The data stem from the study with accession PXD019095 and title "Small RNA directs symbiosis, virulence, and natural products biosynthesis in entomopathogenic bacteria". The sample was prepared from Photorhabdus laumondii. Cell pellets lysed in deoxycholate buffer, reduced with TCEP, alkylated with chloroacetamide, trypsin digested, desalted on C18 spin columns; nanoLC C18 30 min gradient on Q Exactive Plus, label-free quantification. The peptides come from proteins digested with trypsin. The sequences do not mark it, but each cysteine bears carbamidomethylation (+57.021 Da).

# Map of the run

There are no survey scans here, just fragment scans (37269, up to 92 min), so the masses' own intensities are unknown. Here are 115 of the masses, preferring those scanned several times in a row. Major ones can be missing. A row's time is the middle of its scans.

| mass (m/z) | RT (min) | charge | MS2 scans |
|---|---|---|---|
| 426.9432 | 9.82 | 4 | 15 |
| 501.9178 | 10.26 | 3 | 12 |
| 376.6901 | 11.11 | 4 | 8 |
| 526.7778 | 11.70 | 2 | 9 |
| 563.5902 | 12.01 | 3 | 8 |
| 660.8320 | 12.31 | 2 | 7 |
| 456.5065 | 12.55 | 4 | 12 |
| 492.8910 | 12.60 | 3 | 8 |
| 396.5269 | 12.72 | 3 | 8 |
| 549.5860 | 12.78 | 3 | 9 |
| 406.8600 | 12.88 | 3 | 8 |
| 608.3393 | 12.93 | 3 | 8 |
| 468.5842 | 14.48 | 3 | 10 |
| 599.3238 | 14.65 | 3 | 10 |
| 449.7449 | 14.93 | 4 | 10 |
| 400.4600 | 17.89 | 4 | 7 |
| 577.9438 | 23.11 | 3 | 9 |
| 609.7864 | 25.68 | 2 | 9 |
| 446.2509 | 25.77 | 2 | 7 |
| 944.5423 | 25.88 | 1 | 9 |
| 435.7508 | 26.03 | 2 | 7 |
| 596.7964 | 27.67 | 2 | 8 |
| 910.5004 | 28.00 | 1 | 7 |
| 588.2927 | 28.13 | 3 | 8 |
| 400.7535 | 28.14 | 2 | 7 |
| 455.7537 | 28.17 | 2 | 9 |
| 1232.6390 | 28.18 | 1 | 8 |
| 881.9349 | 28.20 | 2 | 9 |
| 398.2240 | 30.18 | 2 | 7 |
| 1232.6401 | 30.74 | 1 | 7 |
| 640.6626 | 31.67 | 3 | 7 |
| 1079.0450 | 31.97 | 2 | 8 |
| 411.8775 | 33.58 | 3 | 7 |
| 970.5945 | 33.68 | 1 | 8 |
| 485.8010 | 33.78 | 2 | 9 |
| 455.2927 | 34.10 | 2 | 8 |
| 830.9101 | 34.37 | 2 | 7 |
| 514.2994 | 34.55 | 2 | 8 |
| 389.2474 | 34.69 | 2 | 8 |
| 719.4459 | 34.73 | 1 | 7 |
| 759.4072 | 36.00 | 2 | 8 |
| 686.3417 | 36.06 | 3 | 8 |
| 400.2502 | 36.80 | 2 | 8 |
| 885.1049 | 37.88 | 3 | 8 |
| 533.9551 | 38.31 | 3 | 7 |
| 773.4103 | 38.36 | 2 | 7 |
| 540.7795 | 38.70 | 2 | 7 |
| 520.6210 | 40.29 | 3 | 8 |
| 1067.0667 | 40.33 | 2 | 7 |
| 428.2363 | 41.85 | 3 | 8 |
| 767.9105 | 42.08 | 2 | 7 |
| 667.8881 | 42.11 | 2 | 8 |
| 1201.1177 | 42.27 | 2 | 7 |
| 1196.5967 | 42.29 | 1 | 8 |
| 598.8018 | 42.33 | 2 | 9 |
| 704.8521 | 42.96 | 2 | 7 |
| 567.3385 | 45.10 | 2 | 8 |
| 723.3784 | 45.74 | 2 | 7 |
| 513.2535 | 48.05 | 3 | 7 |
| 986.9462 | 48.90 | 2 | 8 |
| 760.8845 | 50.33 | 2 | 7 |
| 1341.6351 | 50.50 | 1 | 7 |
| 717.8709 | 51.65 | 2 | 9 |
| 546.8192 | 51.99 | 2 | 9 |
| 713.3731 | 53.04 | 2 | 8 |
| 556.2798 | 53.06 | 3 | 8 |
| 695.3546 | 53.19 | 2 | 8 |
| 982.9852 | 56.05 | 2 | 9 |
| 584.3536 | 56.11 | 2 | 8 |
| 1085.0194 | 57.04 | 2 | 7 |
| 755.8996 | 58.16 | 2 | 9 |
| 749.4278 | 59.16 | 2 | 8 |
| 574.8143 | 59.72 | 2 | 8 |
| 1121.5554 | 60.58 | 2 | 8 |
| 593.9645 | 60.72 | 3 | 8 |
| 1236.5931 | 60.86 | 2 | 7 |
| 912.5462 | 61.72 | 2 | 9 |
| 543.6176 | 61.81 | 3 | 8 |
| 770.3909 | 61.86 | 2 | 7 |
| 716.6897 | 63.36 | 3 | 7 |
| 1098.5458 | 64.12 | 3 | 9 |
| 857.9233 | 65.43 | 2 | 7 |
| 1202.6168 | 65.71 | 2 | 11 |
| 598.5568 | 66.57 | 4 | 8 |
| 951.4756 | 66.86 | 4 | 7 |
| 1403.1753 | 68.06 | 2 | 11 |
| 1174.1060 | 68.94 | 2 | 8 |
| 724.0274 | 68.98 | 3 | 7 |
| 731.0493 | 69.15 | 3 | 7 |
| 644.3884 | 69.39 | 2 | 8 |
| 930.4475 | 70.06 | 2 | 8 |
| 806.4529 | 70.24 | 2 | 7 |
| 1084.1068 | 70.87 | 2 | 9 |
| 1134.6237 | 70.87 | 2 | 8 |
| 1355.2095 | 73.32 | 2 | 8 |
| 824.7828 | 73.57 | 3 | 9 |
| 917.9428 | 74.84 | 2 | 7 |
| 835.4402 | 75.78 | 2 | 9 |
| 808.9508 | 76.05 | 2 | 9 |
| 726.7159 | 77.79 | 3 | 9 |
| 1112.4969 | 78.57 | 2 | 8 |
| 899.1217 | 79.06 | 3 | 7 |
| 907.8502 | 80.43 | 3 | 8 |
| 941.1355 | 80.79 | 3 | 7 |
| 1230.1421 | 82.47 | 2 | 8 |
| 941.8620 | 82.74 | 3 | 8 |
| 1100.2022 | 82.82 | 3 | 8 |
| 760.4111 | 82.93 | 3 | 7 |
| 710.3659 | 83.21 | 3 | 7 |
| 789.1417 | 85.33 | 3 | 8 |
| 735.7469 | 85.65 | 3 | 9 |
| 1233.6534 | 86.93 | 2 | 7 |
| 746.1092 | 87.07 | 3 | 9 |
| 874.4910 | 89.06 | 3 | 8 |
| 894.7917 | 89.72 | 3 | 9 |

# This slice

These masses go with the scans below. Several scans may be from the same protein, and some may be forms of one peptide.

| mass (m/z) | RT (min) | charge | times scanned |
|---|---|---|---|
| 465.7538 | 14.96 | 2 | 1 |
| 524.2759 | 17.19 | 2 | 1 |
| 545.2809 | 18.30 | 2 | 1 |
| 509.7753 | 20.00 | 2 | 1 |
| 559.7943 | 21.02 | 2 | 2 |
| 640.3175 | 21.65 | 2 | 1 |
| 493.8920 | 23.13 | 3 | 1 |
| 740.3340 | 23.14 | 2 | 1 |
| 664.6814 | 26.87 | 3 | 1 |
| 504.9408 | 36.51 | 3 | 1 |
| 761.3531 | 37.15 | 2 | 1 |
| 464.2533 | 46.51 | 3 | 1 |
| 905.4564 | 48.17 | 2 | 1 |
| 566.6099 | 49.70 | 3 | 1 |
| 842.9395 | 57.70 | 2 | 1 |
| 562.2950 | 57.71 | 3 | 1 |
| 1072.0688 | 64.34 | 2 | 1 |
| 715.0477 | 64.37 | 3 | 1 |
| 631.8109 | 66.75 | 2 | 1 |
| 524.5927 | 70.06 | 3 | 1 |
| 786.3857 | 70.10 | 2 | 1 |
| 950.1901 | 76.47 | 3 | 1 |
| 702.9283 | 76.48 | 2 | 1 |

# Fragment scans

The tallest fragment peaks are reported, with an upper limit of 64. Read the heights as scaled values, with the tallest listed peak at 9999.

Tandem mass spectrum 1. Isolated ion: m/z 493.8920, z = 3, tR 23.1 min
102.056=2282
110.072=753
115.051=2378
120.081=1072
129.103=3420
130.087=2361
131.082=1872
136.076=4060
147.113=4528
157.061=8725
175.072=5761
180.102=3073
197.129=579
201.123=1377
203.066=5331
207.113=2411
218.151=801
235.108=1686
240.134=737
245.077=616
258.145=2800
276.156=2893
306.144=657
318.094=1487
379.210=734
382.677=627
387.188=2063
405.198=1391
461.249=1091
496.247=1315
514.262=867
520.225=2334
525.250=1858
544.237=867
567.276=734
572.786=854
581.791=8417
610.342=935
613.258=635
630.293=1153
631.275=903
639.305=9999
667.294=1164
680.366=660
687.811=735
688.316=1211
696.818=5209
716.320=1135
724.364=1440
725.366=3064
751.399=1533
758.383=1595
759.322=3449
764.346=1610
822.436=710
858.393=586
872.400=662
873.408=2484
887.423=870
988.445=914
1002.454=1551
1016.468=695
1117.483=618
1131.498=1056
Peptide call: SDDIREPFDEEK
How sure: 0.99
From: Transcriptional repressor NrdR (nrdR, Q7N0I7)
Peaks accounted for:
| m/z | ion |
|---|---|
| 639.305 | y10++ |
| 581.791 | y9++ |
| 175.072 | a2 |
| 203.066 | b2 |
| 696.818 | y11++ |
| 147.113 | y1 |
| 129.103 | y1-H2O |
| 276.156 | y2 |
| 258.145 | y2-H2O |
| 130.087 | y1-NH3 |
| 520.225 | y4 |
| 102.056 | immonium E |
| 387.188 | y3-H2O |
| 525.250 | y8++ |
| 764.346 | y6 |
| 318.094 | b3 |
| 405.198 | y3 |
| 688.316 | y11-H2O++ isotope |
| 667.294 | y5 |
| 630.293 | y10-H2O++ |
| 716.320 | b6 |
| 120.081 | immonium F |
| 514.262 | DIRE internal |
| 572.786 | y9-H2O++ |
| 687.811 | y11-H2O++ |
| 382.677 | y6++ |
| 245.077 | DE internal |

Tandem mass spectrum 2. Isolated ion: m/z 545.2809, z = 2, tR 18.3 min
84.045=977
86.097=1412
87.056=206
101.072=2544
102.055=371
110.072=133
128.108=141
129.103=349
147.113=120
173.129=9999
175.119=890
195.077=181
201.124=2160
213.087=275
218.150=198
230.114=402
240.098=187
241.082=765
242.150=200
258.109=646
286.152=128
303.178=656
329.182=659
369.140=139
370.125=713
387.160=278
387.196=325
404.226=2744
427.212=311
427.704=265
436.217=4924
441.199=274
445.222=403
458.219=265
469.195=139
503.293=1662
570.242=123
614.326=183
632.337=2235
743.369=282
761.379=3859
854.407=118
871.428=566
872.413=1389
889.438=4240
Peptide call: SIQEEVTQR
How sure: 0.99
From: Flagellin (GPY51_04415, A0A6L9JN54)
Peaks accounted for:
| m/z | ion |
|---|---|
| 173.129 | a2 |
| 436.217 | y7-H2O++ |
| 889.438 | y7 |
| 761.379 | y6 |
| 404.226 | y3 |
| 101.072 | immonium Q |
| 632.337 | y5 |
| 201.124 | b2 |
| 503.293 | y4 |
| 86.097 | immonium L/I |
| 872.413 | y7-NH3 |
| 84.045 | immonium E-H2O |
| 175.119 | y1 |
| 329.182 | b3 |
| 303.178 | y2 |
| 258.109 | QE internal |
| 871.428 | y7-H2O |
| 445.222 | y7++ |
| 230.114 | TQ internal |
| 102.055 | immonium E |
| 387.196 | y3-NH3 |
| 743.369 | y6-H2O |
| 441.199 | b4-NH3 |
| 458.219 | EVTQ internal |
| 242.150 | IQ internal |
| 240.098 | QE-H2O internal |
| 614.326 | y5-H2O |
| 286.152 | y2-NH3 |
| 570.242 | b5-NH3 |

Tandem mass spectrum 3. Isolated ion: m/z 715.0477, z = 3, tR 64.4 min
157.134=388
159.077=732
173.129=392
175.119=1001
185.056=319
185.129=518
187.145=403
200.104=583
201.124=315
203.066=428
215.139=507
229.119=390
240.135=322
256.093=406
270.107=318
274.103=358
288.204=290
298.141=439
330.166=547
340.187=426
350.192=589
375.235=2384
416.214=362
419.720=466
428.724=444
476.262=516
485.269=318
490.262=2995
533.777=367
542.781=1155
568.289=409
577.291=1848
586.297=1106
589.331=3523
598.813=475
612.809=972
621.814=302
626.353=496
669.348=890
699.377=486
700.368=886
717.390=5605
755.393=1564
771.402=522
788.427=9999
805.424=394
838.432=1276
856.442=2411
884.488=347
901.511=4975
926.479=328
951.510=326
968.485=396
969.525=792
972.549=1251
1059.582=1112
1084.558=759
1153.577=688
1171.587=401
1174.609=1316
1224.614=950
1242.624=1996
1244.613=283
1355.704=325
Peptide call: ASEKPLETLDSALAQVDSLR
How sure: 0.99
From: Flagellin (GPY51_04415, A0A6L9JN54)
Peaks accounted for:
| m/z | ion |
|---|---|
| 788.427 | y7 |
| 717.390 | y6 |
| 901.511 | y8 |
| 589.331 | y5 |
| 490.262 | y4 |
| 856.442 | b8 |
| 375.235 | y3 |
| 1242.624 | b12 |
| 577.291 | b11-H2O++ |
| 755.393 | b7 |
| 1174.609 | y11 |
| 838.432 | b8-H2O |
| 972.549 | y9 |
| 542.781 | b10++ |
| 1059.582 | y10 |
| 586.297 | b11++ |
| 175.119 | y1 |
| 612.809 | b12-H2O++ |
| 1224.614 | b12-H2O |
| 669.348 | b13-H2O++ |
| 700.368 | y6-NH3 |
| 969.525 | b9 |
| 1084.558 | b10 |
| 159.077 | b2 |
| 1153.577 | b11-H2O |
| 350.192 | y6-H2O++ |
| 200.104 | AQ internal |
| 330.166 | TLD internal |
| 771.402 | y7-NH3 |
| 185.129 | AL internal |
| 476.262 | b9-H2O++ |
| 215.139 | TL internal |
| 626.353 | b6 |
| 699.377 | y6-H2O |
| 419.720 | b8-H2O++ |
| 428.724 | b8++ |
| 203.066 | DS internal |
| 340.187 | PLE internal |
| 256.093 | DSA-H2O internal |
| 187.145 | TL-CO internal |
| 1171.587 | b11 |
| 173.129 | SL-CO internal |
| 229.119 | LD internal |
| 157.134 | AL-CO internal |
| 533.777 | b10-H2O++ |
| 416.214 | b4 |
| 274.103 | DSA internal |
| 884.488 | y8-NH3 |
| 951.510 | b9-H2O |
| 1355.704 | b13 |
| 185.056 | DS-H2O internal |
| 270.107 | b3-H2O |
| 485.269 | b9++ |
| 201.124 | SL internal |
| 621.814 | b12++ |
| 288.204 | y2 |

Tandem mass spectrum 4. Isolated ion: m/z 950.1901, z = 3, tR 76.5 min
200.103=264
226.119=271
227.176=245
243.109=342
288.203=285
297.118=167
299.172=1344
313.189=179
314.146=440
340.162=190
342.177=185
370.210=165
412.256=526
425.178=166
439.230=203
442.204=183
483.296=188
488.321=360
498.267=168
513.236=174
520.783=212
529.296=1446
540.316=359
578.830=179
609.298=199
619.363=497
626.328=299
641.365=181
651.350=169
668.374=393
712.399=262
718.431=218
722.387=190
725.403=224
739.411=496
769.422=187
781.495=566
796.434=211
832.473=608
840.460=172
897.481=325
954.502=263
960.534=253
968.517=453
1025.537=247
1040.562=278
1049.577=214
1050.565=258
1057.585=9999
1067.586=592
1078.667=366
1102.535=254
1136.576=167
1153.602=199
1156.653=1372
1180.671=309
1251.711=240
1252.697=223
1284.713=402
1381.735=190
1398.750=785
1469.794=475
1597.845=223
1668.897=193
Peptide call: GQILQQAGTAVLAQANQVPQNVMSLLR
How sure: 0.99
From: Flagellin (GPY51_04415, A0A6L9JN54)
Peaks accounted for:
| m/z | ion |
|---|---|
| 1057.585 | y9 |
| 529.296 | y9++ |
| 1156.653 | y10 |
| 299.172 | b3 |
| 1398.750 | y12 |
| 832.473 | y7 |
| 1067.586 | b11 |
| 412.256 | b4 |
| 619.363 | y5 |
| 739.411 | b7 |
| 1469.794 | y13 |
| 968.517 | b10 |
| 314.146 | QAN internal |
| 1284.713 | y11 |
| 668.374 | b6 |
| 488.321 | y4 |
| 540.316 | b5 |
| 243.109 | NQ internal |
| 897.481 | b9 |
| 1180.671 | b12 |
| 288.203 | y2 |
| 1040.562 | y9-NH3 |
| 226.119 | PQ internal |
| 200.103 | QA internal |
| 1050.565 | b11-NH3 |
| 960.534 | y8 |
| 227.176 | IL internal |
| 1251.711 | b13 |
| 1597.845 | y14 |
| 1252.697 | b13 isotope |
| 718.431 | y6 |
| 1049.577 | b11-H2O |
| 520.783 | y9-NH3++ |
| 796.434 | b8 |
| 439.230 | NQVP internal |
| 1668.897 | y15 |
| 1381.735 | y12-NH3 |
| 722.387 | b7-NH3 |
| 340.162 | PQN internal |
| 483.296 | QILQ internal |
| 342.177 | NQV internal |
| 442.204 | QANQ internal |
| 578.830 | y10++ |
| 313.189 | LAQ internal |
| 651.350 | b6-NH3 |
| 370.210 | LQQ internal |

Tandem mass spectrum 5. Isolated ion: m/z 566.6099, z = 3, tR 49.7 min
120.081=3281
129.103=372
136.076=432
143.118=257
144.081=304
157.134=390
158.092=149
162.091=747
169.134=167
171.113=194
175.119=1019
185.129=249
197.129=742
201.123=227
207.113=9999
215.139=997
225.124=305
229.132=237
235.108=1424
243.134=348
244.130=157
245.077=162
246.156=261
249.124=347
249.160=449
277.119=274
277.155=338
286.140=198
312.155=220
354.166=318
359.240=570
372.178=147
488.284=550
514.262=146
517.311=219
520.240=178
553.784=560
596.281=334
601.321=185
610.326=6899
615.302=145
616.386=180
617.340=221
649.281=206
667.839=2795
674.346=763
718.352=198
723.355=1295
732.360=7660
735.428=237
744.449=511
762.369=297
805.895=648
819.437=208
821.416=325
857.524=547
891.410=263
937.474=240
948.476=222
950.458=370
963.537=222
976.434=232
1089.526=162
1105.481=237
Peptide call: SFEDIREFGEEIAR
How sure: 0.99
From: Transcriptional repressor NrdR (nrdR, Q7N0I7)
Peaks accounted for:
| m/z | ion |
|---|---|
| 207.113 | a2 |
| 732.360 | y12++ |
| 610.326 | y10++ |
| 120.081 | immonium F |
| 667.839 | y11++ |
| 235.108 | b2 |
| 723.355 | y12-H2O++ |
| 175.119 | y1 |
| 215.139 | EI-CO internal |
| 674.346 | y6 |
| 805.895 | y13++ |
| 359.240 | y3 |
| 553.784 | y9++ |
| 488.284 | y4 |
| 157.134 | IA-CO internal |
| 950.458 | y8 |
| 243.134 | EI internal |
| 249.124 | FE-CO internal |
| 821.416 | y7 |
| 354.166 | EEI-H2O internal |
| 225.124 | EI-H2O internal |
| 277.119 | FE internal |
| 246.156 | y2 |
| 185.129 | IA internal |
| 229.132 | y2-NH3 |
| 601.321 | y10-H2O++ |
| 1089.526 | y9-NH3 |
| 245.077 | ED internal |
| 158.092 | y1-NH3 |
| 372.178 | EEI internal |
| 514.262 | EDIR internal |

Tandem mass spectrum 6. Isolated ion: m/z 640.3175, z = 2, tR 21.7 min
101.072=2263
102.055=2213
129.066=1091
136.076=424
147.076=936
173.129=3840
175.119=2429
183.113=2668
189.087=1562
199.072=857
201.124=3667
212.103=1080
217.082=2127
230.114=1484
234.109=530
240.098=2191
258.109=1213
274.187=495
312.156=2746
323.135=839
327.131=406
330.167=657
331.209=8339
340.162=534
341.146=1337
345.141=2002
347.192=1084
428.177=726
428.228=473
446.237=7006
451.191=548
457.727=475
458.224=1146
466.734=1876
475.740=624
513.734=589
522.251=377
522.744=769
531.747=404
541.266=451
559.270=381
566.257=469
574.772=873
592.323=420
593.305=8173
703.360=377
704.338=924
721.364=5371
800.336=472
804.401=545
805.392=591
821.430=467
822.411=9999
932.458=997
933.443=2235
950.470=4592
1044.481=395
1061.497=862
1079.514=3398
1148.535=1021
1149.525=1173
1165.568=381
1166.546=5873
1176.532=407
Peptide call: ISEQTQFN[+0.9840]GVR
How sure: 0.99
From: Flagellin (GPY51_04415, A0A6L9JN54)
Peaks accounted for:
| m/z | ion |
|---|---|
| 822.411 | y7 |
| 331.209 | y3 |
| 593.305 | y5 |
| 446.237 | y4 |
| 1166.546 | y10 |
| 721.364 | y6 |
| 950.470 | y8 |
| 173.129 | a2 |
| 201.124 | b2 |
| 1079.514 | y9 |
| 312.156 | b3-H2O |
| 183.113 | b2-H2O |
| 175.119 | y1 |
| 101.072 | immonium Q |
| 933.443 | y8-NH3 |
| 102.055 | immonium E |
| 240.098 | EQ-H2O internal |
| 217.082 | SE internal |
| 345.141 | SEQ internal |
| 466.734 | y8-H2O++ |
| 189.087 | SE-CO internal |
| 230.114 | QT internal |
| 258.109 | EQ internal |
| 1149.525 | y10-NH3 |
| 458.224 | b4 |
| 212.103 | QT-H2O internal |
| 1148.535 | y10-H2O |
| 932.458 | y8-H2O |
| 704.338 | y6-NH3 |
| 574.772 | y10-H2O++ |
| 1061.497 | y9-H2O |
| 199.072 | SE-H2O internal |
| 330.167 | b3 |
| 475.740 | y8++ |
| 805.392 | y7-NH3 |
| 804.401 | y7-H2O |
| 274.187 | y2 |
| 428.228 | y4-H2O |
| 541.266 | b5-H2O |
| 327.131 | SEQ-H2O internal |
| 531.747 | y9-NH3++ |
| 559.270 | b5 |

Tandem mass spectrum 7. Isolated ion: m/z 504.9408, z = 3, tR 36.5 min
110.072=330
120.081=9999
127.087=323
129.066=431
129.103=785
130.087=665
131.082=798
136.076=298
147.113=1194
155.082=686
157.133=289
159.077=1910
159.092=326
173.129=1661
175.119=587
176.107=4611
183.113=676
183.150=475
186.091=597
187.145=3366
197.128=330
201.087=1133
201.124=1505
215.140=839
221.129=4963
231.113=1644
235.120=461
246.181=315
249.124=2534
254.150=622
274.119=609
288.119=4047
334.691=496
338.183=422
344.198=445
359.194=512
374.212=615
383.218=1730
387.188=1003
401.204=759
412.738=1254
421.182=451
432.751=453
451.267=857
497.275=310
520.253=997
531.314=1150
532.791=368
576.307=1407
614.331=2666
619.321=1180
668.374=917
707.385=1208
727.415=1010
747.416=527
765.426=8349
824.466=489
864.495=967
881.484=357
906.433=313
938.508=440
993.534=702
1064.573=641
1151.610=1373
Peptide call: FTISAEVPHGEVVK
How sure: 0.99
From: Flagellin (GPY51_04415, A0A6L9JN54)
Peaks accounted for:
| m/z | ion |
|---|---|
| 120.081 | immonium F |
| 765.426 | y7 |
| 221.129 | a2 |
| 288.119 | SAE internal |
| 187.145 | TI-CO internal |
| 249.124 | b2 |
| 159.077 | SA internal |
| 383.218 | y7++ |
| 173.129 | y3++ |
| 231.113 | b2-H2O |
| 201.124 | IS internal |
| 576.307 | y11++ |
| 1151.610 | y11 |
| 147.113 | y1 |
| 619.321 | PHGEVV internal |
| 531.314 | y5 |
| 201.087 | AE internal |
| 387.188 | SAEV internal |
| 520.253 | PHGEV internal |
| 864.495 | y8 |
| 668.374 | y6 |
| 215.140 | TI internal |
| 131.082 | SA-CO internal |
| 129.103 | y1-H2O |
| 401.204 | ISAE internal |
| 993.534 | y9 |
| 183.113 | IS-H2O internal |
| 130.087 | y1-NH3 |
| 1064.573 | y10 |
| 374.212 | y7-H2O++ |
| 747.416 | y7-H2O |
| 334.691 | y6++ |
| 235.120 | PH internal |
| 432.751 | y8++ |
| 421.182 | PHGE internal |
| 344.198 | b3-H2O |
| 532.791 | y10++ |
| 110.072 | immonium H |
| 197.128 | VP internal |
| 246.181 | y2 |
| 497.275 | y9++ |
Likely also present: AGGPLYLYR, charge 2, m/z 505.28; its peaks: b2 129.066, y1 175.119, b3 186.091, y2 338.183, y3 451.267, y4 614.331, y5 727.415, y6 824.466, y7 881.484, y8 938.508

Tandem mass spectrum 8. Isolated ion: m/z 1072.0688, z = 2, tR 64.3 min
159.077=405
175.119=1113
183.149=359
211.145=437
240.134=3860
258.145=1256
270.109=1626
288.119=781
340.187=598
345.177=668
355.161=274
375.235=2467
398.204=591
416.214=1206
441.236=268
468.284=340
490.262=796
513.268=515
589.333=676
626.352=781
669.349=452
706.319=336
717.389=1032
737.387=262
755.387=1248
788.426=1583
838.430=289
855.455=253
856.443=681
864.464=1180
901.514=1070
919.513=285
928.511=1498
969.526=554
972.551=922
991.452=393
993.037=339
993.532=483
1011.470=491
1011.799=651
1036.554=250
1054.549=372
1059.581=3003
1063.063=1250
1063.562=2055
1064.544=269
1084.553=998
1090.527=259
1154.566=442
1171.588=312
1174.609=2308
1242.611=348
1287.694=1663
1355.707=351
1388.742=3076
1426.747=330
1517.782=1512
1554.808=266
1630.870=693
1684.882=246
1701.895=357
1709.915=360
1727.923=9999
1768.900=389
The same neutral mass as scan 3, in a different charge state and at about the same time. Recurring here: scan 3's y4, y5, y6, y7, y8, y9, y10 and y11.
Peptide call: ASEKPLETLDSALAQVDSLR
How sure: 0.99
From: Flagellin (GPY51_04415, A0A6L9JN54)
Peaks accounted for:
| m/z | ion |
|---|---|
| 1727.923 | y16 |
| 240.134 | EK-H2O internal |
| 1388.742 | y13 |
| 1059.581 | y10 |
| 375.235 | y3 |
| 1174.609 | y11 |
| 1063.562 | p-NH3++ |
| 1287.694 | y12 |
| 270.109 | b3-H2O |
| 788.426 | y7 |
| 1517.782 | y14 |
| 928.511 | y17++ |
| 258.145 | EK internal |
| 1063.063 | p-H2O++ |
| 416.214 | b4 |
| 864.464 | y16++ |
| 175.119 | y1 |
| 901.514 | y8 |
| 717.389 | y6 |
| 1084.553 | b10 |
| 972.551 | y9 |
| 490.262 | y4 |
| 288.119 | b3 |
| 626.352 | b6 |
| 1630.870 | y15 |
| 856.443 | b8 |
| 589.333 | y5 |
| 345.177 | SEK internal |
| 340.187 | PLE internal |
| 398.204 | b4-H2O |
| 969.526 | b9 |
| 513.268 | b5 |
| 993.532 | y18++ isotope |
| 669.349 | b13-H2O++ |
| 1154.566 | b11-NH3 |
| 211.145 | PL internal |
| 159.077 | b2 |
| 1768.900 | b17 |
| 1709.915 | y16-H2O |
| 183.149 | PL-CO internal |
| 1355.707 | b13 |
| 468.284 | EKPL internal |
| 993.037 | y18++ |
| 1426.747 | b14 |
| 1171.588 | b11 |
| 838.430 | b8-H2O |
| 919.513 | y17-H2O++ |
| 441.236 | PLET internal |
| 1554.808 | b15 |
| 737.387 | b7-H2O |
| 855.455 | y16-H2O++ |
| 1036.554 | y19++ |

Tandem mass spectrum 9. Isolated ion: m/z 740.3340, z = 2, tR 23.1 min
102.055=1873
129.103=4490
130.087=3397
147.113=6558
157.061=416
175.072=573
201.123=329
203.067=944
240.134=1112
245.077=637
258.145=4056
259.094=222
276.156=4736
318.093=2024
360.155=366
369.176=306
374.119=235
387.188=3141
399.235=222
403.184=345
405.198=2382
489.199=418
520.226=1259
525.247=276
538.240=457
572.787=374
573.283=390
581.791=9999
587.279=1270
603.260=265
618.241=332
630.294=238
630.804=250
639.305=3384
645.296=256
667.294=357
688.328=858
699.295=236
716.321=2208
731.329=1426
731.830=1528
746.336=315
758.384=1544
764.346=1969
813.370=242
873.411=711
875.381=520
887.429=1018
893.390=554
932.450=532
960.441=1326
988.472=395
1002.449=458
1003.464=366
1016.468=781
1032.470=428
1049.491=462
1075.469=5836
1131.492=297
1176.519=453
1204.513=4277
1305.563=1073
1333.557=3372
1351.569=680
Same neutral mass as scan 1, at another charge and at about the same time. Shared peaks include scan 1's y2, y3, y4, y5, y6, y8++, y9++ and y10++.
Peptide call: SDDIREPFDEEK
How sure: 0.99
From: Transcriptional repressor NrdR (nrdR, Q7N0I7)
Peaks accounted for:
| m/z | ion |
|---|---|
| 581.791 | y9++ |
| 147.113 | y1 |
| 1075.469 | b9 |
| 276.156 | y2 |
| 129.103 | y1-H2O |
| 1204.513 | b10 |
| 258.145 | y2-H2O |
| 130.087 | y1-NH3 |
| 639.305 | y10++ |
| 1333.557 | b11 |
| 387.188 | y3-H2O |
| 405.198 | y3 |
| 716.321 | b6 |
| 318.093 | b3 |
| 764.346 | y6 |
| 102.055 | immonium E |
| 731.830 | p-H2O++ isotope |
| 731.329 | p-H2O++ |
| 960.441 | b8 |
| 587.279 | b5 |
| 520.226 | y4 |
| 1305.563 | a11 |
| 203.067 | b2 |
| 688.328 | a6 |
| 245.077 | DE internal |
| 175.072 | a2 |
| 893.390 | y7 |
| 932.450 | a8 |
| 875.381 | y7-H2O |
| 1049.491 | y8 |
| 538.240 | b9++ |
| 1176.519 | a10 |
| 1032.470 | y8-NH3 |
| 489.199 | EPFD internal |
| 573.283 | y9-NH3++ |
| 572.787 | y9-H2O++ |
| 360.155 | PFD internal |
| 667.294 | y5 |
| 618.241 | PFDEE internal |
| 746.336 | y6-H2O |
| 525.247 | y8++ |
| 630.804 | y10-H2O++ isotope |
| 813.370 | b7 |
| 630.294 | y10-H2O++ |
| 699.295 | b6-NH3 |
| 374.119 | DEE internal |
| 259.094 | EE internal |
| 399.235 | IRE internal |

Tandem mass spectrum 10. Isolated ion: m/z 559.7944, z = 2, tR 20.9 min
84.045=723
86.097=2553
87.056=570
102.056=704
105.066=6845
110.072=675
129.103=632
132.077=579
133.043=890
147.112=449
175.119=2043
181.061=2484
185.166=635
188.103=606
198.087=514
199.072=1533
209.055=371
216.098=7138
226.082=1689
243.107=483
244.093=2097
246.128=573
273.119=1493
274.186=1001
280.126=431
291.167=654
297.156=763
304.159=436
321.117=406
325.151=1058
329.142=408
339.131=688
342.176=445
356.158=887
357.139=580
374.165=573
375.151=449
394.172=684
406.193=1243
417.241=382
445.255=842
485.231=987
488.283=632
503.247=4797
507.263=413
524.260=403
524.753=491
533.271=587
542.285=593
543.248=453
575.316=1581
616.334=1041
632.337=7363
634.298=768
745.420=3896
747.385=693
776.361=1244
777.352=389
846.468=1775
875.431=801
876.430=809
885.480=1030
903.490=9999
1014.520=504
Peptide call: SQGTLGSAIER
How sure: 0.99
From: Flagellin (GPY51_04415, A0A6L9JN54)
Peaks accounted for:
| m/z | ion |
|---|---|
| 903.490 | y9 |
| 632.337 | y6 |
| 216.098 | b2 |
| 745.420 | y7 |
| 86.097 | immonium L/I |
| 175.119 | y1 |
| 846.468 | y8 |
| 575.316 | y5 |
| 199.072 | b2-NH3 |
| 273.119 | b3 |
| 885.480 | y9-H2O |
| 356.158 | b4-H2O |
| 84.045 | immonium E-H2O |
| 102.056 | immonium E |
| 488.283 | y4 |
| 188.103 | a2 |
| 357.139 | b4-NH3 |
| 374.165 | b4 |
| 198.087 | b2-H2O |
| 1014.520 | y10-NH3 |
| 304.159 | y2 |
| 417.241 | y3 |
Likely also present: ENVCLPDGSK, charge 2, m/z 559.76; its peaks: y1 147.112, b2 244.093, y3 291.167, y4 406.193, y5 503.247, y6 616.334, y7 776.361, y8 875.431

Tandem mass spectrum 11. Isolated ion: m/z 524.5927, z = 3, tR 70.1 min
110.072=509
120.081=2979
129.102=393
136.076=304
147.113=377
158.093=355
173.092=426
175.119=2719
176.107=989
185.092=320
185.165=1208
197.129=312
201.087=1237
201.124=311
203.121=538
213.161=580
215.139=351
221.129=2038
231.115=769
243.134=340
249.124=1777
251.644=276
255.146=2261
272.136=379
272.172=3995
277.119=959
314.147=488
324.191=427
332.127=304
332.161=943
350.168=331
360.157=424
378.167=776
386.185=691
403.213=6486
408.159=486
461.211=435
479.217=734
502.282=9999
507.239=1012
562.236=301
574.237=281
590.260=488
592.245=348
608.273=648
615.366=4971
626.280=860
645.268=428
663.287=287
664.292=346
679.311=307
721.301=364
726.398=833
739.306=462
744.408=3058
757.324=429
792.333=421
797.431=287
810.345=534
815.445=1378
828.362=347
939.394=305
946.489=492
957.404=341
Peptide call: FTTFEMAELVMPR
How sure: 0.99
From: Transcriptional repressor NrdR (nrdR, Q7N0I7)
Peaks accounted for:
| m/z | ion |
|---|---|
| 502.282 | y4 |
| 403.213 | y3 |
| 615.366 | y5 |
| 272.172 | y2 |
| 744.408 | y6 |
| 120.081 | immonium F |
| 175.119 | y1 |
| 255.146 | y2-NH3 |
| 221.129 | a2 |
| 249.124 | b2 |
| 815.445 | y7 |
| 201.087 | AE internal |
| 185.165 | LV-CO internal |
| 277.119 | FE internal |
| 332.161 | b3-H2O |
| 626.280 | b5 |
| 726.398 | y6-H2O |
| 378.167 | TFE internal |
| 231.115 | b2-H2O |
| 479.217 | TTFE internal |
| 386.185 | y3-NH3 |
| 608.273 | b5-H2O |
| 213.161 | LV internal |
| 810.345 | b7-H2O |
| 946.489 | y8 |
| 408.159 | FEM internal |
| 757.324 | b6 |
| 173.092 | AE-CO internal |
| 360.157 | TFE-H2O internal |
| 158.093 | y1-NH3 |
| 828.362 | b7 |
| 957.404 | b8 |
| 243.134 | y4-NH3++ |
| 350.168 | b3 |
| 939.394 | b8-H2O |
| 332.127 | EMA internal |
| 797.431 | y7-H2O |
| 251.644 | y4++ |

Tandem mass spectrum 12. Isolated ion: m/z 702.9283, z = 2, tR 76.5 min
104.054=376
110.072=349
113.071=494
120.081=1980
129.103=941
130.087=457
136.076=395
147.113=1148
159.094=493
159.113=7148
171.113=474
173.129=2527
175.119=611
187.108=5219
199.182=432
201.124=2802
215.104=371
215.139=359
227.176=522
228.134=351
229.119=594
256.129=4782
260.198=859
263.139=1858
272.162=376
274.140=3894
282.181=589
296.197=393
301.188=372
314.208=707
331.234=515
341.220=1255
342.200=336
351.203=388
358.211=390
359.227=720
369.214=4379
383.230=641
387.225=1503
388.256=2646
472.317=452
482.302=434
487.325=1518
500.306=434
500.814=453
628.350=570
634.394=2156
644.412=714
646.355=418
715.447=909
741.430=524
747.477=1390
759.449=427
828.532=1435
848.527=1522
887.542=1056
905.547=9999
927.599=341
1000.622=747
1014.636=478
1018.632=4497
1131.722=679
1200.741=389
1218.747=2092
Peptide call: SVSLLGTLFVGALK
How sure: 0.99
From: Serine/threonine transporter SstT (sstT, Q7N0A2)
Peaks accounted for:
| m/z | ion |
|---|---|
| 905.547 | y9 |
| 159.113 | a2 |
| 187.108 | b2 |
| 256.129 | b3-H2O |
| 1018.632 | y10 |
| 369.214 | b4-H2O |
| 274.140 | b3 |
| 201.124 | SL internal |
| 388.256 | y4 |
| 173.129 | SL-CO internal |
| 634.394 | y6 |
| 1218.747 | y12 |
| 120.081 | immonium F |
| 848.527 | y8 |
| 487.325 | y5 |
| 387.225 | b4 |
| 747.477 | y7 |
| 341.220 | VGAL internal |
| 147.113 | y1 |
| 887.542 | y9-H2O |
| 129.103 | y1-H2O |
| 260.198 | y2 |
| 1000.622 | y10-H2O |
| 359.227 | a4 |
| 314.208 | y3-NH3 |
| 1131.722 | y11 |
| 227.176 | LL internal |
| 331.234 | y3 |
| 171.113 | LG internal |
| 130.087 | y1-NH3 |
| 500.814 | y10-H2O++ |
| 472.317 | a5 |
| 482.302 | b5-H2O |
| 500.306 | b5 |
| 199.182 | LL-CO internal |
| 1200.741 | y12-H2O |
| 272.162 | LGT internal |
| 215.139 | TL internal |
| 228.134 | VGA internal |

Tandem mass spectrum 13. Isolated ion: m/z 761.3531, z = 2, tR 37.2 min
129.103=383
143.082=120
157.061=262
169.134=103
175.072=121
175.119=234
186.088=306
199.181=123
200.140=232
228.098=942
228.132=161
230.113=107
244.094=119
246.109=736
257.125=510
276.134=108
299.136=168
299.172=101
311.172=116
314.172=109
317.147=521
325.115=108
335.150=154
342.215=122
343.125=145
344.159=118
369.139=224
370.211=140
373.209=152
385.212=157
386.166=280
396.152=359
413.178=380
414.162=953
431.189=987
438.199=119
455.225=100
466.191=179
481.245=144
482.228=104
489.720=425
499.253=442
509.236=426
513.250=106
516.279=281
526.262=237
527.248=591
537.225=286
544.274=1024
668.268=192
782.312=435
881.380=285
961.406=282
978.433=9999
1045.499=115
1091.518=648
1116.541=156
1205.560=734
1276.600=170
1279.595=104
Peptide call: SSAANIPVNMAMCR
How sure: 0.99
From: Serine/threonine transporter SstT (sstT, Q7N0A2)
Peaks accounted for:
| m/z | ion |
|---|---|
| 978.433 | y8 |
| 544.274 | b6 |
| 431.189 | b5 |
| 414.162 | b5-NH3 |
| 228.098 | b3-H2O |
| 246.109 | b3 |
| 1205.560 | y10 |
| 1091.518 | y9 |
| 527.248 | b6-NH3 |
| 317.147 | b4 |
| 257.125 | AAN internal |
| 782.312 | y6 |
| 489.720 | y8++ |
| 413.178 | b5-H2O |
| 186.088 | AN internal |
| 537.225 | y4 |
| 881.380 | y7 |
| 961.406 | y8-NH3 |
| 516.279 | a6 |
| 157.061 | b2-H2O |
| 526.262 | b6-H2O |
| 175.119 | y1 |
| 200.140 | NI-CO internal |
| 668.268 | y5 |
| 466.191 | y3 |
| 1276.600 | y11 |
| 299.136 | b4-H2O |
| 228.132 | NI internal |
| 335.150 | y2 |
| 370.211 | AANI internal |
| 175.072 | b2 |
| 143.082 | AA internal |
| 344.159 | SAAN internal |
| 311.172 | PVN internal |
| 230.113 | SAA internal |
| 513.250 | PVNMA internal |
| 299.172 | ANI internal |

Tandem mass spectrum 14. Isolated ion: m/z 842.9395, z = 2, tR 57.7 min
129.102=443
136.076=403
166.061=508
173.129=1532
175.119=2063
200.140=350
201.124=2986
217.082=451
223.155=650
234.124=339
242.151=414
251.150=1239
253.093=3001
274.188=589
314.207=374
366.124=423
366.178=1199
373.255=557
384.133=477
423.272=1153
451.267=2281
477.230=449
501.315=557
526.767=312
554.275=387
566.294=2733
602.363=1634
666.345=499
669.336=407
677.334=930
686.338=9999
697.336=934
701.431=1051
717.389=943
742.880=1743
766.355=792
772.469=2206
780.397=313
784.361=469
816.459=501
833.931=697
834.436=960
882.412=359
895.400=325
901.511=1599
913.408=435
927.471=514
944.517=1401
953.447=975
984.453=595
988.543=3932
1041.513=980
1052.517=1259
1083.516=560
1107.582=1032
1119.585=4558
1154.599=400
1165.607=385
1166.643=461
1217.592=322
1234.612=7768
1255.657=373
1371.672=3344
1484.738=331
Peptide call: SLIHDMSEAVTQVVR
How sure: 0.99
From: Serine/threonine transporter SstT (sstT, Q7N0A2)
Peaks accounted for:
| m/z | ion |
|---|---|
| 686.338 | y12++ |
| 1234.612 | y11 |
| 1119.585 | y10 |
| 988.543 | y9 |
| 1371.672 | y12 |
| 253.093 | HD internal |
| 201.124 | b2 |
| 566.294 | b5 |
| 451.267 | b4 |
| 772.469 | y7 |
| 175.119 | y1 |
| 742.880 | y13++ |
| 602.363 | y5 |
| 901.511 | y8 |
| 173.129 | a2 |
| 251.150 | IH internal |
| 366.178 | IHD internal |
| 423.272 | a4 |
| 701.431 | y6 |
| 834.436 | p-H2O++ isotope |
| 697.336 | b6 |
| 677.334 | y12-H2O++ |
| 766.355 | b7-H2O |
| 833.931 | p-H2O++ |
| 223.155 | IH-CO internal |
| 984.453 | b9 |
| 274.188 | y2 |
| 1083.516 | b10 |
| 373.255 | y3 |
| 501.315 | y4 |
| 384.133 | HDM internal |
| 784.361 | b7 |
| 217.082 | SE internal |
| 913.408 | b8 |
| 669.336 | a6 |
| 314.207 | b3 |
| 895.400 | b8-H2O |
| 1217.592 | y11-NH3 |

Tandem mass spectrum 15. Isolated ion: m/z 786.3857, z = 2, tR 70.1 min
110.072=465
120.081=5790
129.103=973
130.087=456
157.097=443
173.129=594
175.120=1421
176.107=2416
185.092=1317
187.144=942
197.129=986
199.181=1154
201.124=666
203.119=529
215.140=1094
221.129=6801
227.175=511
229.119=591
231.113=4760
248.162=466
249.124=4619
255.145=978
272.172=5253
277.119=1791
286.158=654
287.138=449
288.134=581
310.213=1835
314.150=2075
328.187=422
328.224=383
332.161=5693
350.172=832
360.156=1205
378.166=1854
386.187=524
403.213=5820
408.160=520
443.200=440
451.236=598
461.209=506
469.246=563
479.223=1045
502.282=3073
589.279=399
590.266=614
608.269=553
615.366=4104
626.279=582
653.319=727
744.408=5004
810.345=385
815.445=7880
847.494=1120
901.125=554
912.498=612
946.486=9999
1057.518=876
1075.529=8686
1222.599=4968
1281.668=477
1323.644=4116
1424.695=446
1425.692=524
The same neutral mass as scan 11, in a different charge state and at about the same time. The peaks in common include that scan's y1, y2, y3, y4, y5, y6, y7 and y8.
Peptide call: FTTFEMAELVMPR
How sure: 0.99
From: Transcriptional repressor NrdR (nrdR, Q7N0I7)
Peaks accounted for:
| m/z | ion |
|---|---|
| 946.486 | y8 |
| 1075.529 | y9 |
| 815.445 | y7 |
| 221.129 | a2 |
| 403.213 | y3 |
| 120.081 | immonium F |
| 332.161 | b3-H2O |
| 272.172 | y2 |
| 744.408 | y6 |
| 1222.599 | y10 |
| 231.113 | b2-H2O |
| 249.124 | b2 |
| 1323.644 | y11 |
| 615.366 | y5 |
| 502.282 | y4 |
| 378.166 | TFE internal |
| 277.119 | FE internal |
| 175.120 | y1 |
| 360.156 | TFE-H2O internal |
| 255.145 | y2-NH3 |
| 1057.518 | y9-H2O |
| 350.172 | b3 |
| 653.319 | y11-H2O++ |
| 626.279 | b5 |
| 608.269 | b5-H2O |
| 1425.692 | y12 isotope |
| 386.187 | y3-NH3 |
| 408.160 | FEM internal |
| 1424.695 | y12 |
| 810.345 | b7-H2O |

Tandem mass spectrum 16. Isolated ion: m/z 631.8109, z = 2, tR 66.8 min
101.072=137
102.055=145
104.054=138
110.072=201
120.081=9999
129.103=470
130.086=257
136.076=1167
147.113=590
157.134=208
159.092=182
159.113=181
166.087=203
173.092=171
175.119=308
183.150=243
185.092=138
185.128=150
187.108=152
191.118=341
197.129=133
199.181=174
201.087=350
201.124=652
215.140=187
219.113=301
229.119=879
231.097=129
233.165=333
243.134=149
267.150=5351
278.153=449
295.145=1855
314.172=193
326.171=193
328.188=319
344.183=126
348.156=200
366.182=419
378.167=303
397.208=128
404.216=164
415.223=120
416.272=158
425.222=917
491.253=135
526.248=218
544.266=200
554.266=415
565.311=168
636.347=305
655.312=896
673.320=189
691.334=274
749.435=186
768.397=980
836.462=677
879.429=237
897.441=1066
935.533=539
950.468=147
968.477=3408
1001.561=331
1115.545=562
Peptide call: FFAELTEFMK
How sure: 0.99
From: CpmC protein (cpmC, Q8KM11)
Peaks accounted for:
| m/z | ion |
|---|---|
| 120.081 | immonium F |
| 267.150 | a2 |
| 968.477 | y8 |
| 295.145 | b2 |
| 897.441 | y7 |
| 768.397 | y6 |
| 425.222 | y3 |
| 655.312 | y5 |
| 147.113 | y1 |
| 1115.545 | y9 |
| 129.103 | y1-H2O |
| 278.153 | y2 |
| 366.182 | b3 |
| 554.266 | y4 |
| 201.087 | AE internal |
| 191.118 | FA-CO internal |
| 378.167 | TEF internal |
| 219.113 | FA internal |
| 130.086 | y1-NH3 |
| 879.429 | y7-H2O |
| 348.156 | FAE internal |
| 314.172 | AEL internal |
| 326.171 | ELT-H2O internal |
| 215.140 | LT internal |
| 173.092 | AE-CO internal |
| 243.134 | EL internal |
| 950.468 | y8-H2O |
| 102.055 | immonium E |
| 104.054 | immonium M |
| 491.253 | LTEF internal |
| 197.129 | LT-H2O internal |
| 231.097 | TE internal |
| 344.183 | ELT internal |
| 415.223 | AELT internal |

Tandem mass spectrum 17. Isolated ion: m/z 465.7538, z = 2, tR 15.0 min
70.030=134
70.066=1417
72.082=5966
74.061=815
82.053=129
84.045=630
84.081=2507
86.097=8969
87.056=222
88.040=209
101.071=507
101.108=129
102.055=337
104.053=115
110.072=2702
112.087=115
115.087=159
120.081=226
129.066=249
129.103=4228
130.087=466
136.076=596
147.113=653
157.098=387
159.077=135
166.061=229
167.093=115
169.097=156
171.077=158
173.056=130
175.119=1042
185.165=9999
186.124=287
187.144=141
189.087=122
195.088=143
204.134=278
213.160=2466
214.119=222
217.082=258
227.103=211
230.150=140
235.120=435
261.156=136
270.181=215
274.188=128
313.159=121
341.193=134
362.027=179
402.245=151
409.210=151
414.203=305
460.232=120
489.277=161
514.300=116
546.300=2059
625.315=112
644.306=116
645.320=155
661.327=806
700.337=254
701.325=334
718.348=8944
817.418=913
Peptide call: LVGDGSQVR
How sure: 0.99
From: Transcriptional repressor NrdR (nrdR, Q7N0I7)
Peaks accounted for:
| m/z | ion |
|---|---|
| 185.165 | a2 |
| 86.097 | immonium L/I |
| 718.348 | y7 |
| 72.082 | immonium V |
| 129.103 | VG-CO internal |
| 213.160 | b2 |
| 546.300 | y5 |
| 175.119 | y1 |
| 817.418 | y8 |
| 661.327 | y6 |
| 84.045 | immonium Q-NH3 |
| 101.071 | immonium Q |
| 157.098 | VG internal |
| 701.325 | y7-NH3 |
| 700.337 | y7-H2O |
| 270.181 | b3 |
| 88.040 | immonium D |
| 489.277 | y4 |
| 409.210 | y8++ |
| 402.245 | y3 |
| 173.056 | GD internal |
| 274.188 | y2 |
| 644.306 | y6-NH3 |
| 112.087 | immonium R-NH3 |

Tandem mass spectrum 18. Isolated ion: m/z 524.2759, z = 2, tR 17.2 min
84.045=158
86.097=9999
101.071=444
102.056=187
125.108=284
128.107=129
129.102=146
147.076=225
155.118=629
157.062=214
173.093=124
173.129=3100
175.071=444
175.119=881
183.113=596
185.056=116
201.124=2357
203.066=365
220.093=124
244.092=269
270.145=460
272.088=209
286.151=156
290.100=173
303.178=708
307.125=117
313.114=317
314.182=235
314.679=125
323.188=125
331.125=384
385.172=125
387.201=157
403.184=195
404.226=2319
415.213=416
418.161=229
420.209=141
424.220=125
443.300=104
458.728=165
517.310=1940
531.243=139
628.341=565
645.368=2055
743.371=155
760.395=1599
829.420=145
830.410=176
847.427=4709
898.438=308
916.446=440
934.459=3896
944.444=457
Peptide call: LSSDQLTQR
How sure: 0.99
From: Serine/threonine transporter SstT (sstT, Q7N0A2)
Peaks accounted for:
| m/z | ion |
|---|---|
| 86.097 | immonium L/I |
| 847.427 | y7 |
| 934.459 | y8 |
| 173.129 | a2 |
| 201.124 | b2 |
| 404.226 | y3 |
| 645.368 | y5 |
| 517.310 | y4 |
| 760.395 | y6 |
| 175.119 | y1 |
| 303.178 | y2 |
| 183.113 | b2-H2O |
| 628.341 | y5-NH3 |
| 270.145 | b3-H2O |
| 175.071 | SS internal |
| 101.071 | immonium Q |
| 916.446 | y8-H2O |
| 415.213 | y7-H2O++ |
| 331.125 | SDQ internal |
| 203.066 | SD internal |
| 313.114 | SDQ-H2O internal |
| 244.092 | DQ internal |
| 314.182 | y5-H2O++ |
| 418.161 | SSDQ internal |
| 147.076 | SS-CO internal |
| 157.062 | SS-H2O internal |
| 272.088 | SSD-H2O internal |
| 403.184 | b4 |
| 290.100 | SSD internal |
| 458.728 | y8-H2O++ |
| 84.045 | immonium Q-NH3 |
| 387.201 | y3-NH3 |
| 286.151 | y2-NH3 |
| 743.371 | y6-NH3 |
| 829.420 | y7-H2O |
| 531.243 | b5 |
| 323.188 | y5++ |
| 314.679 | y5-H2O++ isotope |
| 424.220 | y7++ |
| 385.172 | b4-H2O |
| 185.056 | SD-H2O internal |

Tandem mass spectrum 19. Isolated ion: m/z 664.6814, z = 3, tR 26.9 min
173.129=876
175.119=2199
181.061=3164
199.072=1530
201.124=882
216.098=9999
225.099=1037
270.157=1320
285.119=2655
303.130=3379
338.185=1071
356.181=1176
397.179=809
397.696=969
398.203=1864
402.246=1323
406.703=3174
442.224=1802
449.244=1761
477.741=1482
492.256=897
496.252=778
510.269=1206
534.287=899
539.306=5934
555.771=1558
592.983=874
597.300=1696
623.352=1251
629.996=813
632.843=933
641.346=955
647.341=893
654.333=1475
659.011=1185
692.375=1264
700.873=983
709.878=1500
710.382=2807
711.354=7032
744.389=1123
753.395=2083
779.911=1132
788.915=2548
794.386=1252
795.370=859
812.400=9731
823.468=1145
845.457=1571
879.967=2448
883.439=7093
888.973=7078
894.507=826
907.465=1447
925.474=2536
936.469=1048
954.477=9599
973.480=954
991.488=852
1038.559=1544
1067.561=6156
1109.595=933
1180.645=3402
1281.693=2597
Peptide call: SQSLASHTIIAATGDHNIR
How sure: 0.99
From: Sulfatase-like hydrolase/transferase (GPY51_14875, A0A6L9JQS8)
Peaks accounted for:
| m/z | ion |
|---|---|
| 216.098 | b2 |
| 954.477 | y9 |
| 883.439 | y8 |
| 888.973 | y17++ |
| 1067.561 | y10 |
| 539.306 | y4 |
| 1180.645 | b12 |
| 303.130 | b3 |
| 406.703 | b8++ |
| 285.119 | b3-H2O |
| 1281.693 | b13 |
| 788.915 | y15++ |
| 925.474 | b9 |
| 879.967 | y17-H2O++ |
| 175.119 | y1 |
| 753.395 | y14++ |
| 398.203 | b4-H2O |
| 442.224 | y8++ |
| 845.457 | y16++ |
| 1038.559 | b10 |
| 199.072 | b2-NH3 |
| 709.878 | y13++ |
| 477.741 | y9++ |
| 654.333 | y5 |
| 907.465 | b9-H2O |
| 402.246 | y3 |
| 270.157 | y4++ |
| 794.386 | b8-H2O |
| 659.011 | p-NH3+++ |
| 779.911 | y15-H2O++ |
| 744.389 | y14-H2O++ |
| 936.469 | y9-H2O |
| 225.099 | SH internal |
| 700.873 | y13-H2O++ |
| 397.696 | b8-H2O++ |
| 641.346 | b13++ |
| 1109.595 | b11 |
| 534.287 | y10++ |
| 201.124 | SL internal |
| 173.129 | SL-CO internal |
| 592.983 | y17+++ |
| 795.370 | b8-NH3 |
| 397.179 | ASHT internal |

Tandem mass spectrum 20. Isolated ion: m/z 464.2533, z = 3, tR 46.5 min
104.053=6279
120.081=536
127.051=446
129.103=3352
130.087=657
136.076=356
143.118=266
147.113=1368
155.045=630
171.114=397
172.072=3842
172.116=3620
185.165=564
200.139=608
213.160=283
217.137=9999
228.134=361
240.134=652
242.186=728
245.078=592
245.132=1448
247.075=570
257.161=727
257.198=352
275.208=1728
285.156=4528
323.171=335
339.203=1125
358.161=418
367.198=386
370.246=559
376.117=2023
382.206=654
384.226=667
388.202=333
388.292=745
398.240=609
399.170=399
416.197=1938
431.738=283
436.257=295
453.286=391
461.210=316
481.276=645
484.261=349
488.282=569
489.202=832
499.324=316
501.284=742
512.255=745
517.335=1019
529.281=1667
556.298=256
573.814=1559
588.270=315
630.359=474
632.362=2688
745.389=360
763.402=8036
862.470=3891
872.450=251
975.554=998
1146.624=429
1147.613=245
Peptide call: MIGNLVMDELKK
How sure: 0.99
From: Transcriptional repressor NrdR (nrdR, Q7N0I7)
Peaks accounted for:
| m/z | ion |
|---|---|
| 217.137 | a2 |
| 763.402 | y6 |
| 104.053 | immonium M |
| 285.156 | IGN internal |
| 862.470 | y7 |
| 172.072 | GN internal |
| 129.103 | y1-H2O |
| 632.362 | y5 |
| 376.117 | MDE internal |
| 416.197 | b4 |
| 275.208 | y2 |
| 529.281 | b5 |
| 573.814 | y10++ |
| 245.132 | b2 |
| 147.113 | y1 |
| 517.335 | y4 |
| 975.554 | y8 |
| 489.202 | MDEL internal |
| 388.292 | y3 |
| 512.255 | b5-NH3 |
| 501.284 | a5 |
| 242.186 | LK internal |
| 384.226 | GNLV internal |
| 130.087 | y1-NH3 |
| 382.206 | y6++ |
| 398.240 | IGNL internal |
| 200.139 | NL-CO internal |
| 245.078 | DE internal |
| 247.075 | MD internal |
| 488.282 | y8++ |
| 185.165 | LV-CO internal |
| 630.359 | y11++ |
| 1146.624 | y10 |
| 358.161 | DEL internal |
| 399.170 | b4-NH3 |
| 171.114 | IG internal |
| 228.134 | NL internal |
| 745.389 | y6-H2O |
| 257.198 | y2-H2O |
| 388.202 | a4 |
| 499.324 | y4-H2O |
| 213.160 | LV internal |
| 431.738 | y7++ |
| 143.118 | IG-CO internal |
| 1147.613 | y10 isotope |

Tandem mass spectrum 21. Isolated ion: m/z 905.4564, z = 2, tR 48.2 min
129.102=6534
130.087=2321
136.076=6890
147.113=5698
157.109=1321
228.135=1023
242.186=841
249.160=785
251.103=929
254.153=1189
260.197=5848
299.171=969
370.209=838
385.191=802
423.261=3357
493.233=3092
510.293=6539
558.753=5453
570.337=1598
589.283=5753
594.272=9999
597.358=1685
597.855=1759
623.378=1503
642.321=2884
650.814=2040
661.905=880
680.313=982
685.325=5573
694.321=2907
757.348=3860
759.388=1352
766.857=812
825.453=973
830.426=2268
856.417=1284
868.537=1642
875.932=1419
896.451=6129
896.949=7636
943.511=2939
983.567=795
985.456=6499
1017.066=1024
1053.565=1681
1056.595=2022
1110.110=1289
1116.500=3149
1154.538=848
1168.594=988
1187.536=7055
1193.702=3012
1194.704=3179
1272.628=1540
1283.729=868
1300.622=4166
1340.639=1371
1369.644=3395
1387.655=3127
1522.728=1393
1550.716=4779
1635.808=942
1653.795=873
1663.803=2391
Peptide call: RPVSSDDVEMAISYIK
How sure: 0.99
From: Transcriptional repressor NrdR (nrdR, Q7N0I7)
Peaks accounted for:
| m/z | ion |
|---|---|
| 594.272 | b11++ |
| 896.949 | p-NH3++ |
| 1187.536 | b11 |
| 136.076 | immonium Y |
| 510.293 | y4 |
| 129.102 | y1-H2O |
| 985.456 | b9 |
| 896.451 | p-H2O++ |
| 260.197 | y2 |
| 147.113 | y1 |
| 685.325 | b13-H2O++ |
| 558.753 | b10++ |
| 1550.716 | b14 |
| 1300.622 | b12 |
| 757.348 | b7 |
| 1369.644 | b13-H2O |
| 423.261 | y3 |
| 1116.500 | b10 |
| 1387.655 | b13 |
| 493.233 | b9++ |
| 642.321 | b6 |
| 1663.803 | b15 |
| 130.087 | y1-NH3 |
| 650.814 | b12++ |
| 1053.565 | y9 |
| 1272.628 | a12 |
| 623.378 | y5 |
| 1522.728 | a14 |
| 856.417 | b8 |
| 1168.594 | y10 |
| 825.453 | y7 |
| 1635.808 | y15-H2O |
| 251.103 | SY internal |
| 1653.795 | y15 |
| 242.186 | y2-H2O |
| 766.857 | b14-H2O++ |
Likely also present: LTANQNLIIAGIPESEK, charge 2, m/z 906.00; its peaks: y5 589.283, y7 759.388, y8 830.426, y9 943.511, y10 1056.595, y12 1283.729

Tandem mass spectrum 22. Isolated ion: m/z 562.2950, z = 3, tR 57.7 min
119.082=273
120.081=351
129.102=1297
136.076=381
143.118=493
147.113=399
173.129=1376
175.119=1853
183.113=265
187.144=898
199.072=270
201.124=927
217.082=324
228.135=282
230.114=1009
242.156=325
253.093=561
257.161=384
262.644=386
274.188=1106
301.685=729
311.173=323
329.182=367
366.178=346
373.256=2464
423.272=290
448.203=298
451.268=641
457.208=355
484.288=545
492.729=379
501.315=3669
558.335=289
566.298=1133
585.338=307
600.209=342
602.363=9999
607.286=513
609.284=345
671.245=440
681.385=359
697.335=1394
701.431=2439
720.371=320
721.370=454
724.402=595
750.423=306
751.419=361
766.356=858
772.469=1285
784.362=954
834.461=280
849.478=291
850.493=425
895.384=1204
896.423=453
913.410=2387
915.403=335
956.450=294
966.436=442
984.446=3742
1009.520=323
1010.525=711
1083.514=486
Same neutral mass as scan 14, at another charge and at about the same time. The peaks in common include scan 14's b10, y1, y2, y3, y4, y5, y6 and y7.
Peptide call: SLIHDMSEAVTQVVR
How sure: 0.99
From: Serine/threonine transporter SstT (sstT, Q7N0A2)
Peaks accounted for:
| m/z | ion |
|---|---|
| 602.363 | y5 |
| 984.446 | b9 |
| 501.315 | y4 |
| 373.256 | y3 |
| 701.431 | y6 |
| 913.410 | b8 |
| 175.119 | y1 |
| 697.335 | b6 |
| 173.129 | a2 |
| 772.469 | y7 |
| 566.298 | b5 |
| 274.188 | y2 |
| 230.114 | TQ internal |
| 784.362 | b7 |
| 201.124 | b2 |
| 766.356 | b7-H2O |
| 301.685 | y5++ |
| 451.268 | b4 |
| 253.093 | HD internal |
| 484.288 | y4-NH3 |
| 1083.514 | b10 |
| 966.436 | b9-H2O |
| 257.161 | y2-NH3 |
| 492.729 | b9++ |
| 329.182 | VTQ internal |
| 457.208 | b8++ |
| 366.178 | IHD internal |
| 217.082 | SE internal |
| 311.173 | VTQ-H2O internal |
| 585.338 | y5-NH3 |
| 448.203 | b8-H2O++ |
| 956.450 | a9 |
| 423.272 | a4 |
| 228.135 | QV internal |
| 199.072 | SE-H2O internal |
| 183.113 | b2-H2O |
Likely also present: TIADHVLVIIGNSAMK, charge 3, m/z 561.32; its peaks: y1 147.113, y6 607.286, y7 720.371, b7 750.423, b8 849.478

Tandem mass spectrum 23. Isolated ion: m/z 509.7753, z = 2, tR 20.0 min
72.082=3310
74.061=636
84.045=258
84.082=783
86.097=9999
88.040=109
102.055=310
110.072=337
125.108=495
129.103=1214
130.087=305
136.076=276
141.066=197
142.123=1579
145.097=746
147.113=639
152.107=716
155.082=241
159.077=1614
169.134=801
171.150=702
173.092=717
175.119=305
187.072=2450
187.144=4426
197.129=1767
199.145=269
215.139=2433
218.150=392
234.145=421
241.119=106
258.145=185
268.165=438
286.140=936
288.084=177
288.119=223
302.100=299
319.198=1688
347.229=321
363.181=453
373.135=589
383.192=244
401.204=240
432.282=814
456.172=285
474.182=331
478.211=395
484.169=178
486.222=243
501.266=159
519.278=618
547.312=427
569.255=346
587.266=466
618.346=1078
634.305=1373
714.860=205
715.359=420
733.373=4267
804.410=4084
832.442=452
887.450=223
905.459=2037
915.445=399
Peptide call: LTADADITAK
How sure: 0.99
From: Flagellin (GPY51_04415, A0A6L9JN54)
Peaks accounted for:
| m/z | ion |
|---|---|
| 86.097 | immonium L/I |
| 187.144 | a2 |
| 733.373 | y7 |
| 804.410 | y8 |
| 187.072 | AD internal |
| 215.139 | b2 |
| 905.459 | y9 |
| 197.129 | b2-H2O |
| 319.198 | y3 |
| 159.077 | AD-CO internal |
| 129.103 | y1-H2O |
| 618.346 | y6 |
| 432.282 | y4 |
| 84.082 | immonium K-NH3 |
| 145.097 | TA-CO internal |
| 173.092 | TA internal |
| 147.113 | y1 |
| 74.061 | immonium T |
| 373.135 | ADAD internal |
| 587.266 | b6 |
| 268.165 | b3-H2O |
| 547.312 | y5 |
| 715.359 | y7-H2O |
| 218.150 | y2 |
| 569.255 | b6-H2O |
| 130.087 | y1-NH3 |
| 302.100 | DAD internal |
| 383.192 | b4-H2O |
| 155.082 | TA-H2O internal |
| 401.204 | b4 |
| 288.119 | TAD internal |
| 887.450 | y9-H2O |
| 501.266 | p-NH3++ |
| 88.040 | immonium D |

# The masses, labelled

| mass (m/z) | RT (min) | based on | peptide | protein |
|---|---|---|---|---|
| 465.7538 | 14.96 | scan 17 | LVGDGSQVR | nrdR |
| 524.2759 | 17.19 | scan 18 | LSSDQLTQR | sstT |
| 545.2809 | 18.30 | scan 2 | SIQEEVTQR | Flagellin (A0A6L9JN54) |
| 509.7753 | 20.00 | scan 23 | LTADADITAK | Flagellin (A0A6L9JN54) |
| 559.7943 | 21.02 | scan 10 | SQGTLGSAIER | Flagellin (A0A6L9JN54) |
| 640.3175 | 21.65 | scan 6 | ISEQTQFN[+0.9840]GVR | Flagellin (A0A6L9JN54) |
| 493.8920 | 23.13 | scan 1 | SDDIREPFDEEK | nrdR |
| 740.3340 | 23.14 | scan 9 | SDDIREPFDEEK | nrdR |
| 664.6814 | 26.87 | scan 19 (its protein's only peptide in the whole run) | SQSLASHTIIAATGDHNIR | Sulfatase-like hydrolase/transferase (A0A6L9JQS8) (rests on one peptide) |
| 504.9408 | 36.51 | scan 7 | FTISAEVPHGEVVK | Flagellin (A0A6L9JN54) |
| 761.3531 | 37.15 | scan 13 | SSAANIPVNMAMCR | sstT |
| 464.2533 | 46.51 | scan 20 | MIGNLVMDELKK | nrdR |
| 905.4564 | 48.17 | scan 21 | RPVSSDDVEMAISYIK | nrdR |
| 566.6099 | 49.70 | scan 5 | SFEDIREFGEEIAR | nrdR |
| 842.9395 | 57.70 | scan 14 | SLIHDMSEAVTQVVR | sstT |
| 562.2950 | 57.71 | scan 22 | SLIHDMSEAVTQVVR | sstT |
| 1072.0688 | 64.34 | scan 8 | ASEKPLETLDSALAQVDSLR | Flagellin (A0A6L9JN54) |
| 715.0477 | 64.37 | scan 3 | ASEKPLETLDSALAQVDSLR | Flagellin (A0A6L9JN54) |
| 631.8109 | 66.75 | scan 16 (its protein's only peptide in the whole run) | FFAELTEFMK | cpmC (rests on one peptide) |
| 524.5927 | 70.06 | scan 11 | FTTFEMAELVMPR | nrdR |
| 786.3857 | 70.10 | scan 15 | FTTFEMAELVMPR | nrdR |
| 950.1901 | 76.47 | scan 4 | GQILQQAGTAVLAQANQVPQNVMSLLR | Flagellin (A0A6L9JN54) |
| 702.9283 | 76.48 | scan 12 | SVSLLGTLFVGALK | sstT |

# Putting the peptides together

- Scans 1, 5, 9, 11, 15, 17, 20 and 21: 6 peptides of Transcriptional repressor NrdR (nrdR, Q7N0I7). These scans cover residues 18-26, 38-50, 54-65, 77-92, 107-118 and 133-146 of its 149 residues.
- Scans 2, 3, 4, 6, 7, 8, 10 and 23: 7 peptides of Flagellin (GPY51_04415, A0A6L9JN54). These scans cover residues 21-31, 111-119, 126-136, 173-186, 254-283 and 329-355 of its 355 residues.
- Scans 12, 13, 14, 18 and 22: 4 peptides of Serine/threonine transporter SstT (sstT, Q7N0A2). These scans cover residues 41-54, 171-185, 265-278 and 406-414 of its 415 residues.